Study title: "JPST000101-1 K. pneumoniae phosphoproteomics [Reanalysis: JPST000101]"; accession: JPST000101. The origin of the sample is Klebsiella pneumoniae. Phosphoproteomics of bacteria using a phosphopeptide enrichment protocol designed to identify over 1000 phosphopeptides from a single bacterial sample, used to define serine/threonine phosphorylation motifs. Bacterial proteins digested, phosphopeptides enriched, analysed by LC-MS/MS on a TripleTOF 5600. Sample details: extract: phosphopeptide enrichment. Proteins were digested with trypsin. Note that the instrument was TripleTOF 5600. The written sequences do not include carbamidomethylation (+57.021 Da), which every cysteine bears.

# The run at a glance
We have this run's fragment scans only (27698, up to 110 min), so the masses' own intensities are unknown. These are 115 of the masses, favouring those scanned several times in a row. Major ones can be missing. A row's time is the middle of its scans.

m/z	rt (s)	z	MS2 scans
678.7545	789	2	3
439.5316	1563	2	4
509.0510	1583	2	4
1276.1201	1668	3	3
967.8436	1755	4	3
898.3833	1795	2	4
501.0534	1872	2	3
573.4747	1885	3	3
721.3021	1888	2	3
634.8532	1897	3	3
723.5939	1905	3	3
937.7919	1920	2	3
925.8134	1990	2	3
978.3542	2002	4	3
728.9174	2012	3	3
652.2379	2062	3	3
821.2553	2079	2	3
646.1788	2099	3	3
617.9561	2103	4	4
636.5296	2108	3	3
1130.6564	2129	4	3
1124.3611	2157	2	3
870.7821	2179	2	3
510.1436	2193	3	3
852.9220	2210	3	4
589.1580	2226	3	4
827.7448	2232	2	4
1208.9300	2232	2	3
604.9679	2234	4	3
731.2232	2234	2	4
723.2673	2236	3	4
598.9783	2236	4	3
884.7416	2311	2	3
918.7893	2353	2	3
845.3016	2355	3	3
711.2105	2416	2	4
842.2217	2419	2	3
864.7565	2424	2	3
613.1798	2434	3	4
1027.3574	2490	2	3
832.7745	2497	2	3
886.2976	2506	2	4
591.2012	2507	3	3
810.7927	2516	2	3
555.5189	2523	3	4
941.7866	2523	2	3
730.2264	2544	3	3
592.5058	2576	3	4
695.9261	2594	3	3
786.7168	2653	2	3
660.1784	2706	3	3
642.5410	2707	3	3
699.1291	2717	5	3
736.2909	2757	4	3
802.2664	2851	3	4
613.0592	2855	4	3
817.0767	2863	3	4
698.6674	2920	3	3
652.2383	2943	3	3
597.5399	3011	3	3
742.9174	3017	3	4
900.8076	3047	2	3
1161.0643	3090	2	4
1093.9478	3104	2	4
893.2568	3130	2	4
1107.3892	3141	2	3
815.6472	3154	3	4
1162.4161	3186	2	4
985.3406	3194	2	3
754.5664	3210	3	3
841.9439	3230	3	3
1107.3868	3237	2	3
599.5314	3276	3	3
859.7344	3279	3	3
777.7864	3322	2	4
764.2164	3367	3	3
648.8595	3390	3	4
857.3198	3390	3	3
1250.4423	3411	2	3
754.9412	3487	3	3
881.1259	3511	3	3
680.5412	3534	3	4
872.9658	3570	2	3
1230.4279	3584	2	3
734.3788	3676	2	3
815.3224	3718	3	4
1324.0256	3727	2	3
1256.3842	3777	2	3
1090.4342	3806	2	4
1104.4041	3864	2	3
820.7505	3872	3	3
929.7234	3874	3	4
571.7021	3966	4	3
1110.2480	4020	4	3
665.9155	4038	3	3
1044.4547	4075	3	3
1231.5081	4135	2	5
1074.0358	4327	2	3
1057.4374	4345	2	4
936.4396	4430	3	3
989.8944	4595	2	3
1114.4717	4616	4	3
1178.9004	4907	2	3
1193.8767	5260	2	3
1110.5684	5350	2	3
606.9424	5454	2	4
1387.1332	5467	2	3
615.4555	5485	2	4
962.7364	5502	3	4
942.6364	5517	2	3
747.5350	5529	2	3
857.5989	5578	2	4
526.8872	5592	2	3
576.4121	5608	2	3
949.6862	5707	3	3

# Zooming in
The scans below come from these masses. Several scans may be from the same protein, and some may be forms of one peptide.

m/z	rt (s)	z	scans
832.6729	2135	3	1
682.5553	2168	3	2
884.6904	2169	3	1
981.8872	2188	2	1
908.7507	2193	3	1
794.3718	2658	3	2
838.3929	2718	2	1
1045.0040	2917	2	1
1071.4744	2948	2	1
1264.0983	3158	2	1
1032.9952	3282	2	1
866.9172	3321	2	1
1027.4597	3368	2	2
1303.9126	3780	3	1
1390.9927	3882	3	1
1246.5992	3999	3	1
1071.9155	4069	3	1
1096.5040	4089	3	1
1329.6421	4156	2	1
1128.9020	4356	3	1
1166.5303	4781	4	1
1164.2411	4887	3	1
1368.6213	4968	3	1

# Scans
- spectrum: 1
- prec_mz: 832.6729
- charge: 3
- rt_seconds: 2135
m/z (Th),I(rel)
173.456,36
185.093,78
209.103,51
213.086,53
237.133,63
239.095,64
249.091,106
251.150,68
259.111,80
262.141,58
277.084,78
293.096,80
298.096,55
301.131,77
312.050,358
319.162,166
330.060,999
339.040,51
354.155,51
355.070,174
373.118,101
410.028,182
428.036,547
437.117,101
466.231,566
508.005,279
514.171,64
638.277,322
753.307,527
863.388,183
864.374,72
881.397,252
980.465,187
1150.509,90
Peak annotations: 262.141 is y2 | 319.162 is y3 | 466.231 is y4 | 638.277 is y6 | 753.307 is y7 | 881.397 is y8 | 980.465 is y9 | 277.084 is b2 | 437.117 is b3 | 863.388 is y8-18 | 864.374 is y8-17 | 213.086 is b2-64 | 373.118 is b3-64 | 249.091 is a2 | 237.133 is int HV | 251.150 is int LH | 298.096 is int CH | 514.171 is int CHTD
Best hit: M[Oxidation]ECCGVCHTDLHVKN[Deamidated]GDFGDK
P(correct): 90%

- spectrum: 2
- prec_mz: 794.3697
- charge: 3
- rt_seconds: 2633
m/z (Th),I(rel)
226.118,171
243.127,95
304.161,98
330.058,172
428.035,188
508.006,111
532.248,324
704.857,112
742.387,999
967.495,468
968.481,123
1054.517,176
Peak annotations: 304.161 is y2 | 532.248 is y6 | 742.387 is y8 | 967.495 is y10 | 1054.517 is y11 | 226.118 is int PQ
Best hit: ALMVHVGGDNM[Oxidation]ADSPQPLGGGGER
P(correct): 30%
Competing matches: ALM[Oxidation]VHVGGDNMADSPQPLGGGGER (25%)

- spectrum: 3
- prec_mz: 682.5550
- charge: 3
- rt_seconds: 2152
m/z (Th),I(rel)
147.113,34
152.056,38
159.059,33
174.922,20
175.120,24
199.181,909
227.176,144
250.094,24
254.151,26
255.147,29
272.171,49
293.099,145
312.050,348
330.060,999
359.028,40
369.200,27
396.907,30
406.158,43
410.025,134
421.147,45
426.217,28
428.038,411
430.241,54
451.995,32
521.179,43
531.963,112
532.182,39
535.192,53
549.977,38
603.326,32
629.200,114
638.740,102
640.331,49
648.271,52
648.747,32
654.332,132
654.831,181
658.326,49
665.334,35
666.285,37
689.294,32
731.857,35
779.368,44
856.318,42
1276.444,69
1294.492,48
Peak annotations: none made
Best hit: none found

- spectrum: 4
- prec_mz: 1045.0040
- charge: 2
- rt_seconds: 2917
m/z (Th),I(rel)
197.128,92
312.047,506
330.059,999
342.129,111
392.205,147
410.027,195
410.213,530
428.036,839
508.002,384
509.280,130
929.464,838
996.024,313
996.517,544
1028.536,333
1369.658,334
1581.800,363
Peak annotations: 929.464 is b9 | 1028.536 is b10 | 1369.658 is b13 | 1581.800 is b15 | 410.213 is y4-98 | 509.280 is y5-98 | 996.024 is p-98^2 | 197.128 is int VP | 342.129 is int PED | 996.517 is p-98^2+i
Best hit: RGIEGTSLDVPEDIVHS[Phospho]GK
P(correct): 90%

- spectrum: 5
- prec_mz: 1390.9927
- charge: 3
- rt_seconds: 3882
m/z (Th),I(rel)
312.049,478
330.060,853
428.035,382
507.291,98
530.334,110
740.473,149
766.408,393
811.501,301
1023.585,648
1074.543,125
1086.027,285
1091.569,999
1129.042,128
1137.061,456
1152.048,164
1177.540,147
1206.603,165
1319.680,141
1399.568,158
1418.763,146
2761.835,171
Peak annotations: 507.291 is y4 | 766.408 is y7 | 1091.569 is y10 | 1206.603 is y11 | 1319.680 is y12 | 1418.763 is y13 | 1074.543 is y10-17
Best hit: SYPQHTIITEESGEHAGEEQDVQWVIDPLDGTTNFVK with an M+1 precursor
P(correct): 55%

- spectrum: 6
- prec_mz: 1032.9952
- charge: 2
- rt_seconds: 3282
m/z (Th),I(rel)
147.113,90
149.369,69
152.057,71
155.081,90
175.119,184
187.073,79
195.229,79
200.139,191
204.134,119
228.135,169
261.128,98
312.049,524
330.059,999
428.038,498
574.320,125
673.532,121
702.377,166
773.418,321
Peak annotations: 147.113 is y1 | 204.134 is y2 | 574.320 is y5 | 702.377 is y7 | 773.418 is y8 | 228.135 is b2 | 200.139 is a2
Best hit: NLGSDDNTTQFVAGALQEGK
P(correct): 90%

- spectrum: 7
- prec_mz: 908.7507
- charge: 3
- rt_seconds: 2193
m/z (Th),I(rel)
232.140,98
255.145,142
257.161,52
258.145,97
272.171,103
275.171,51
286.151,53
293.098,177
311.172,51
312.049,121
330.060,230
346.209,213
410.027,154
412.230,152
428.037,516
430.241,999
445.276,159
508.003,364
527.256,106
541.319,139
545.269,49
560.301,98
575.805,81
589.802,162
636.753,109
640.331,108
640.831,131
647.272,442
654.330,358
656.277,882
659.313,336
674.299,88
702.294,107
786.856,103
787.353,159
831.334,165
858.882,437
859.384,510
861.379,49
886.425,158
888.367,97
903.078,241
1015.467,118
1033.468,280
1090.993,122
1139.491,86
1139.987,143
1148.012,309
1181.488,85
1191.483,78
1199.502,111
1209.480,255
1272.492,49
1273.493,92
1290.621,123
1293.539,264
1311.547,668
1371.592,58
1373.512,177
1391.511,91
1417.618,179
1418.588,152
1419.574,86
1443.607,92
Peak annotations: none made
Best hit: no reliable match

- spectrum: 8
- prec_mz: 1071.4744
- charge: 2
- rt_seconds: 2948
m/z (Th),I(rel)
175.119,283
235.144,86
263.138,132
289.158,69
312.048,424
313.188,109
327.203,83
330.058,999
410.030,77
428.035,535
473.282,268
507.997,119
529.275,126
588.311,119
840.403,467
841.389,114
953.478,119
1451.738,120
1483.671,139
Peak annotations: 175.119 is y1 | 289.158 is y2 | 473.282 is y4 | 588.311 is y5 | 840.403 is y7 | 953.478 is y8 | 263.138 is b2 | 1483.671 is y13-98 | 235.144 is a2
Best hit: VYLNADS[Phospho]CSVIHDDALNR
P(correct): 45%
Competing matches: VYLNADSCS[Phospho]VIHDDALNR (40%)

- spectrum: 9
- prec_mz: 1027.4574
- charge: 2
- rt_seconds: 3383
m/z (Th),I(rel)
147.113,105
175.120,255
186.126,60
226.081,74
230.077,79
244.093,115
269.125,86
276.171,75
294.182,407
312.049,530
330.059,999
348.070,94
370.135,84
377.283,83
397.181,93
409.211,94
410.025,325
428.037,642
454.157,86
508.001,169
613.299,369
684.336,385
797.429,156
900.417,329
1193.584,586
Peak annotations: 147.113 is y1 | 294.182 is y2 | 409.211 is y3 | 613.299 is y5 | 684.336 is y6 | 797.429 is y7 | 1193.584 is y11 | 230.077 is b2 | 276.171 is y2-18 | 370.135 is b4-18 | 269.125 is int PGN | 397.181 is int PGNQ
Best hit: DNTGTENEPGNQLAGFDFK
P(correct): 90%

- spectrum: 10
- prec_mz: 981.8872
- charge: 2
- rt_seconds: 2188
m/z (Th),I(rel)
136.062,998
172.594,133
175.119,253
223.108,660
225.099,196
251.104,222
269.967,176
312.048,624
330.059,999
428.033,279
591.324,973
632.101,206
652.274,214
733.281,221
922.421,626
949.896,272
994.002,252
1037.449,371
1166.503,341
Peak annotations: 175.119 is y1 | 251.104 is b2 | 733.281 is b6 | 591.324 is y5-64 | 922.421 is y8-64 | 1037.449 is y9-64 | 1166.503 is y10-64 | 223.108 is a2
Best hit: SYEESHEDESDSVFM[Oxidation]R
P(correct): 60%

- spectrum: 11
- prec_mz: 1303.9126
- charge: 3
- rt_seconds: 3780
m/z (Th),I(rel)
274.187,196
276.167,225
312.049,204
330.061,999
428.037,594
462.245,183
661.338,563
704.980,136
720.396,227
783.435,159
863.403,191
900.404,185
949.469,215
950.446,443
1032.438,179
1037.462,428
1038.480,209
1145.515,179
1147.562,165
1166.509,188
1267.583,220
Peak annotations: 720.396 is y7 | 949.469 is y10 | 1032.438 is b8 | 1145.515 is b9 | 863.403 is y18-18^2
Best hit: TGYSYWHHIYTDGYYQQGYSLGDAMGGDGQLFAGK with an M+3 precursor
P(correct): 55%
Competing matches: GETQINDM[Oxidation]LTGYGQWEYNVQANNTESSSDQAWTR (15%)

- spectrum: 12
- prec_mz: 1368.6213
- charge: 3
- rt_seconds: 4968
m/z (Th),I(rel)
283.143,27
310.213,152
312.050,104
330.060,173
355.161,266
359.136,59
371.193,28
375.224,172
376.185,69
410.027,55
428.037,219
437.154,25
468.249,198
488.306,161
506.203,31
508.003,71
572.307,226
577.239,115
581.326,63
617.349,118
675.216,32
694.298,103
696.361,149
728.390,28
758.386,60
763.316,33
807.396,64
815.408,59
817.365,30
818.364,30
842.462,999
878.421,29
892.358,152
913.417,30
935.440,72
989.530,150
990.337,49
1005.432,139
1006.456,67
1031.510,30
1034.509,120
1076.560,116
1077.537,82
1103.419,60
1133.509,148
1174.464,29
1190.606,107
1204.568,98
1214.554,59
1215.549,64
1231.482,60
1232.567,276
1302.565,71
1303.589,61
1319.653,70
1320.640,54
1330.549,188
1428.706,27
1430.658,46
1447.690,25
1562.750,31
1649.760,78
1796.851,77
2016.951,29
Peak annotations: 375.224 is y3 | 488.306 is y4 | 617.349 is y5 | 842.462 is y7 | 989.530 is y8 | 1076.560 is y9 | 1190.606 is y10 | 1319.653 is y11 | 1447.690 is y12 | 1562.750 is y13 | 1649.760 is y14 | 1796.851 is y15 | 2016.951 is y17 | 675.216 is b6 | 990.337 is b8 | 1103.419 is b9 | 1174.464 is b10 | 1231.482 is b11 | 1330.549 is b12 | 728.390 is y6-17 | 1430.658 is y12-17 | 577.239 is b6-98 | 763.316 is b7-98 | 892.358 is b8-98 | 1005.432 is b9-98 | 1133.509 is b11-98 | 1232.567 is b12-98 | 1428.706 is b14-98 | 310.213 is int PVL | 355.161 is int PQE | 359.136 is int DWG | 371.193 is int QEL | 376.185 is int LFD | 468.249 is int PQEL | 506.203 is int FDWG | 572.307 is int PVLFD | 581.326 is int PQELL | 694.298 is int PSGHWE | 696.361 is int PQELLD | 758.386 is int PVLFDW
Best hit: DT[Phospho]PSGHWEIAGVPVLFDWGYFSDQENSFPQELLDK
P(correct): 65%
Competing matches: DTPS[Phospho]GHWEIAGVPVLFDWGYFSDQENSFPQELLDK (30%)

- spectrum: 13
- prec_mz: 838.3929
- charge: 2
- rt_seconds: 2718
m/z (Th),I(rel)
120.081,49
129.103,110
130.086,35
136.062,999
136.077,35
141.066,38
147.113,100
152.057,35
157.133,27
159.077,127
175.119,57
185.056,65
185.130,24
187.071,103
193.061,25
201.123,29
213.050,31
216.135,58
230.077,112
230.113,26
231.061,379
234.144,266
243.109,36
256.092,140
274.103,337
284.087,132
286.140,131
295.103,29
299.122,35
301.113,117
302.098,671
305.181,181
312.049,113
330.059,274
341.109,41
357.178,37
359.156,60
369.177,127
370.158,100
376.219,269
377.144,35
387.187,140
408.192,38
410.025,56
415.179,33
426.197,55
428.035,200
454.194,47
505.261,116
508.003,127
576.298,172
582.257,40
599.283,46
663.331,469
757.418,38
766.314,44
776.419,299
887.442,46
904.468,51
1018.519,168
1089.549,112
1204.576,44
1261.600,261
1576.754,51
Peak annotations: 147.113 is y1 | 234.144 is y2 | 305.181 is y3 | 376.219 is y4 | 505.261 is y5 | 576.298 is y6 | 663.331 is y7 | 776.419 is y8 | 904.468 is y9 | 1018.519 is y10 | 1089.549 is y11 | 1204.576 is y12 | 1261.600 is y13 | 231.061 is b2 | 302.098 is b3 | 415.179 is b4 | 129.103 is y1-18 | 130.086 is y1-17 | 216.135 is y2-18 | 887.442 is y9-17 | 213.050 is b2-18 | 284.087 is b3-18 | 454.194 is b5-18 | 274.103 is a3 | 387.187 is a4 | 141.066 is int SA-18 | 157.133 is int AI-28 | 159.077 is int SA | 185.130 is int AI | 187.071 is int N[Deamidated]A | 201.123 is int LS | 230.113 is int AAS | 243.109 is int NQ | 286.140 is int IGD | 301.113 is int DAN | 357.178 is int N[Deamidated]AIG | 359.156 is int SAEA
Best hit: DN[Deamidated]AIGDANQLSAEAASK
P(correct): 98%

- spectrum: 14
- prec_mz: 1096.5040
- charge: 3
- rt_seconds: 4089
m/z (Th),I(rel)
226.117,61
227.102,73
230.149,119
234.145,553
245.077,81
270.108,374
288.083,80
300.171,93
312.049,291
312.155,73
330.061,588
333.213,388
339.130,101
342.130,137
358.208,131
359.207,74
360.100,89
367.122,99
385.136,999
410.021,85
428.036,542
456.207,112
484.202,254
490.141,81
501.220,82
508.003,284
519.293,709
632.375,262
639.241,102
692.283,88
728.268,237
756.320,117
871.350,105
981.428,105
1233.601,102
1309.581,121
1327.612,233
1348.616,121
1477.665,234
Peak annotations: 234.145 is y2 | 333.213 is y3 | 519.293 is y4 | 632.375 is y5 | 1233.601 is y10 | 1348.616 is y11 | 1477.665 is y12 | 230.149 is b2 | 358.208 is b3 | 1327.612 is b11 | 270.108 is int PGD | 312.155 is int DVP | 342.130 is int PED | 360.100 is int DED | 756.320 is int PEDWLD
Best hit: TKQPEDWLDDVPGDNVEDEDDEIIWVSK with an M+1 precursor
P(correct): 75%
Competing matches: TKQPEDWLDDVPGDDVEDEDDEIIWVSK (15%)

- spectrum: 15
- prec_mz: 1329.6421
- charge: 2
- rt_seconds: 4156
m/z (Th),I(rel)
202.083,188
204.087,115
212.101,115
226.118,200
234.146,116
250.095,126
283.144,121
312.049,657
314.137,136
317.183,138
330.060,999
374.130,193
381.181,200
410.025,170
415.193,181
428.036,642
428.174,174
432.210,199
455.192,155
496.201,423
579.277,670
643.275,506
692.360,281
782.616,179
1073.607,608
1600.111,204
Peak annotations: 234.146 is y2 | 381.181 is y3 | 496.201 is y4 | 643.275 is y5 | 374.130 is b4 | 317.183 is y3-64 | 432.210 is y4-64 | 579.277 is y5-64 | 692.360 is y6-64 | 455.192 is b5-18 | 415.193 is int VNSN
Best hit: DSNGVNSNVTSGSLQLTQVLFDM[Oxidation]SK with an M+1 precursor
P(correct): 55%

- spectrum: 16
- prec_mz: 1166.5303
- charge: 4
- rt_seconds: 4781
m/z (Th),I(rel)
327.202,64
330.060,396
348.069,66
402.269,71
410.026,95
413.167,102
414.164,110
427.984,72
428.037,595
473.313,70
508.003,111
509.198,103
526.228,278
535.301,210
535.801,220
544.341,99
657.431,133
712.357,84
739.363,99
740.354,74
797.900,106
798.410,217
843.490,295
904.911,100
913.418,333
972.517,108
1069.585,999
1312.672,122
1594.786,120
Peak annotations: none made
Best hit: no peptide assigned

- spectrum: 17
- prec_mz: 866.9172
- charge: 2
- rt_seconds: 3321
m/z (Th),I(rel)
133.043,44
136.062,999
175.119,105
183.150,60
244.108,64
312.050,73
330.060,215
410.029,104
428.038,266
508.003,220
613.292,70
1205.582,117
Peak annotations: 175.119 is y1 | 1205.582 is y11 | 244.108 is b2
Best hit: GWGNIDVATLSQNSDR
P(correct): 60%

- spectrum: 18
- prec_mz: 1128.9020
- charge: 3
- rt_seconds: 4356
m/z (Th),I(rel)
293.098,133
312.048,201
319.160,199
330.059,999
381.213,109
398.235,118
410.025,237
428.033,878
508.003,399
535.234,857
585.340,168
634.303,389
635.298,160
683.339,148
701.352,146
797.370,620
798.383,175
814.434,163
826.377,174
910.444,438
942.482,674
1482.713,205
Peak annotations: 319.160 is y3 | 535.234 is y5 | 634.303 is y6 | 797.370 is y7 | 910.444 is y8 | 1482.713 is y14 | 398.235 is b4 | 701.352 is b7 | 814.434 is b8 | 942.482 is b9 | 381.213 is b4-17 | 683.339 is b7-18
Best hit: LGVQSTDIQPSPVSGM[Oxidation]STVLTDSGVLYVTDDGK with an M+2 precursor
P(correct): 90%

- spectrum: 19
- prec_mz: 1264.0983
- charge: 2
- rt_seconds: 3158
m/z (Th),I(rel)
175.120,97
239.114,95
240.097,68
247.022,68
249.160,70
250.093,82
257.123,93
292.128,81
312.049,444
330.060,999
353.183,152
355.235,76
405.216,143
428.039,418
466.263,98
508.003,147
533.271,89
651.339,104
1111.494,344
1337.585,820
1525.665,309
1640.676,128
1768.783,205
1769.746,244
Peak annotations: 175.120 is y1 | 1111.494 is y9 | 1337.585 is y11 | 1525.665 is y13 | 1640.676 is y14 | 1768.783 is y15 | 405.216 is b3 | 533.271 is b4 | 249.160 is a2 | 257.123 is int QQ | 292.128 is int YQ | 355.235 is int QLL
Best hit: LYQQLLQDSTPEATQCSQFNR
P(correct): 90%

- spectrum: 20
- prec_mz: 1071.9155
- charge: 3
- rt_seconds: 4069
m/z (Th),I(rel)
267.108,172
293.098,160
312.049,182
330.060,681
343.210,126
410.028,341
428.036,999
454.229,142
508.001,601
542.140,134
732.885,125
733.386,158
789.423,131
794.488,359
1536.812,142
Peak annotations: 343.210 is y3 | 794.488 is y7 | 267.108 is b2 | 732.885 is b15^2 | 789.423 is b16^2 | 454.229 is int DQPI | 733.386 is b15^2+i
Best hit: HEGPLGAGHLGDLPLLVVNDAGVADQPIIAPR with an M+2 precursor
P(correct): 50%
Competing matches: HEGPLGAGHLGDLPLLVVN[Deamidated]DAGVADQPIIAPR with an M+1 precursor (10%)

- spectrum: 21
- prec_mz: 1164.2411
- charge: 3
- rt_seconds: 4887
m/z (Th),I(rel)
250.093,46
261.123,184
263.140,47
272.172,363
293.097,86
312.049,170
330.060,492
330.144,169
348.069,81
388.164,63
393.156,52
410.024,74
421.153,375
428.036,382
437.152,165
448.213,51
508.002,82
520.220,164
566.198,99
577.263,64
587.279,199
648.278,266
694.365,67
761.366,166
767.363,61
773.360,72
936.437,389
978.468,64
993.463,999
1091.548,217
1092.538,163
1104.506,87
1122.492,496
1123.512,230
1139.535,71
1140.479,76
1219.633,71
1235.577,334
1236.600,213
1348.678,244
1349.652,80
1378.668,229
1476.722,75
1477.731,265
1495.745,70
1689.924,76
Peak annotations: 448.213 is y4 | 577.263 is y5 | 936.437 is y8 | 993.463 is y9 | 1122.492 is y10 | 1235.577 is y11 | 1348.678 is y12 | 1476.722 is y13 | 978.468 is b10 | 1091.548 is b11 | 1495.745 is b15 | 330.144 is y3-17 | 1104.506 is y10-18 | 767.363 is b8-17 | 1378.668 is b14-18 | 1477.731 is b15-18 | 261.123 is int PY | 263.140 is int YV | 388.164 is int CVQ | 421.153 is int PYC | 520.220 is int VPYC | 648.278 is int PYCVQ | 761.366 is int PYCVQL
Best hit: DADGNVLVHGIFASVPYCVQLLEGPYVETDGR
P(correct): 90%

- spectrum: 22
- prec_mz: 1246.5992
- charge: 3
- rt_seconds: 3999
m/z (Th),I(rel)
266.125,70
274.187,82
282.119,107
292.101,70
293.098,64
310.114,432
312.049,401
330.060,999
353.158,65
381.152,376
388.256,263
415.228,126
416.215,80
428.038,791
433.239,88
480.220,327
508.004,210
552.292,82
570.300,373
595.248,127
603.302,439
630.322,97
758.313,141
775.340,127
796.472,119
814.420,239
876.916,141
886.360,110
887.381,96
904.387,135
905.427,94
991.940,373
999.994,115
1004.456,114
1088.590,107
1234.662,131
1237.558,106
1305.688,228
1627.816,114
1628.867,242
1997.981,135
Peak annotations: 433.239 is y4 | 570.300 is y5 | 796.472 is y7 | 1234.662 is y10 | 1305.688 is y11 | 1627.816 is y14 | 814.420 is y14^2 | 310.114 is b3 | 381.152 is b4 | 480.220 is b5 | 595.248 is b6 | 758.313 is b7 | 886.360 is b8 | 415.228 is y4-18 | 416.215 is y4-17 | 552.292 is y5-18 | 292.101 is b3-18 | 1237.558 is b12-17 | 282.119 is a3 | 353.158 is a4 | 266.125 is int GHA
Best hit: N[Deamidated]GHAVDYQTGPIIWGEPGTNGQHAFYQLIHQGTK with an M+2 precursor
P(correct): 90%

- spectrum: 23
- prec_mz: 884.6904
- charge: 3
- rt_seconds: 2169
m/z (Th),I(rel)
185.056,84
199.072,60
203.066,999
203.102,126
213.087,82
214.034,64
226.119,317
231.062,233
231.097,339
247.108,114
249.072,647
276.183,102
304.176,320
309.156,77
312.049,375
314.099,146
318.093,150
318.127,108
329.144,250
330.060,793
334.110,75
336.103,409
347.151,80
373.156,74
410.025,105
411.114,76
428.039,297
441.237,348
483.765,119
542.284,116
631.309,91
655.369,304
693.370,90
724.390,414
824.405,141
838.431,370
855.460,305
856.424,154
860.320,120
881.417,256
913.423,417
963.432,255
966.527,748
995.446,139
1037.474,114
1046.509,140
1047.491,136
Peak annotations: 249.072 is y2 | 336.103 is y3 | 304.176 is b2 | 441.237 is b3 | 542.284 is b4 | 655.369 is b5 | 231.062 is y2-18 | 318.093 is y3-18 | 724.390 is b6-98 | 838.431 is b8-98 | 966.527 is b9-98 | 483.765 is b9-98^2 | 913.423 is b17-98^2 | 276.183 is a2 | 185.056 is int SD-18 | 203.066 is int SD | 203.102 is int TE-28 | 213.087 is int TE-18 | 226.119 is int PQ | 231.097 is int TE | 318.127 is int TES | 373.156 is int PQM[Oxidation]
Best hit: RFHTLS[Phospho]GGKPQM[Oxidation]EGADDYTESDD
P(correct): 90%

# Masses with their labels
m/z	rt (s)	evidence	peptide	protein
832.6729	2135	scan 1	M[Oxidation]ECCGVCHTDLHVKN[Deamidated]GDFGDK	adhP
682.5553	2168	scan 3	not assigned	-
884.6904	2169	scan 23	RFHTLS[Phospho]GGKPQM[Oxidation]EGADDYTESDD	yifE
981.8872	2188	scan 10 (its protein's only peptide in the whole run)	SYEESHEDESDSVFM[Oxidation]R (uncertain)	Protein of uncharacterized function (DUF1451) (A0A2X3DFL9), if the peptide is right (rests on one peptide)
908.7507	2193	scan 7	not assigned	-
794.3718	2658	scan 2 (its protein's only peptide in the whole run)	ALMVHVGGDNM[Oxidation]ADSPQPLGGGGER (only a guess)	sodC, if the peptide is right (rests on one peptide)
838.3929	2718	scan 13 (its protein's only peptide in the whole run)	DN[Deamidated]AIGDANQLSAEAASK	Putative cell envelope integrity inner membrane protein TolA (A0A377TVA2) (rests on one peptide)
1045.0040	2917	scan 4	RGIEGTSLDVPEDIVHS[Phospho]GK	KPN78578_03700
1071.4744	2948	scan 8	VYLNADS[Phospho]CSVIHDDALNR (site uncertain)	Putative glucose-6-phosphate 1-epimerase (A0A6G4M7A5)
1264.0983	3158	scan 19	LYQQLLQDSTPEATQCSQFNR	Pullulanase (A0A422ZEQ4)
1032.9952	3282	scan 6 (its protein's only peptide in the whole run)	NLGSDDNTTQFVAGALQEGK	Sugar ABC transporter (A0A377UZB8) (rests on one peptide)
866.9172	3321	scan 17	GWGNIDVATLSQNSDR (uncertain)	Pullulanase (A0A422ZEQ4), if the peptide is right
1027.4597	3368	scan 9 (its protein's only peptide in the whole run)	DNTGTENEPGNQLAGFDFK	Surface assembly of capsule (Q5XL56) (rests on one peptide)
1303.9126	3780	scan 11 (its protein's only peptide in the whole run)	TGYSYWHHIYTDGYYQQGYSLGDAMGGDGQLFAGK with an M+3 precursor (uncertain)	Surface assembly of capsule (Q5XL56), if the peptide is right (rests on one peptide)
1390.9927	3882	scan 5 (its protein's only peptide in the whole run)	SYPQHTIITEESGEHAGEEQDVQWVIDPLDGTTNFVK with an M+1 precursor (uncertain)	suhB, if the peptide is right (rests on one peptide)
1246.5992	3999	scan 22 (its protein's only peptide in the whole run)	N[Deamidated]GHAVDYQTGPIIWGEPGTNGQHAFYQLIHQGTK with an M+2 precursor	pgi (rests on one peptide)
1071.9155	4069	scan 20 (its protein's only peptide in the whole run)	HEGPLGAGHLGDLPLLVVNDAGVADQPIIAPR with an M+2 precursor (uncertain)	sodC, if the peptide is right (rests on one peptide)
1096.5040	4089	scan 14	TKQPEDWLDDVPGDNVEDEDDEIIWVSK with an M+1 precursor (uncertain)	-
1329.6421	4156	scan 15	DSNGVNSNVTSGSLQLTQVLFDM[Oxidation]SK with an M+1 precursor (uncertain)	tolC, if the peptide is right
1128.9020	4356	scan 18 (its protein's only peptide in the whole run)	LGVQSTDIQPSPVSGM[Oxidation]STVLTDSGVLYVTDDGK with an M+2 precursor	dsbC (rests on one peptide)
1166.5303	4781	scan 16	not assigned	-
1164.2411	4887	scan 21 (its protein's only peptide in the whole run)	DADGNVLVHGIFASVPYCVQLLEGPYVETDGR	mogA (rests on one peptide)
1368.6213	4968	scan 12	DT[Phospho]PSGHWEIAGVPVLFDWGYFSDQENSFPQELLDK (site uncertain)	deoB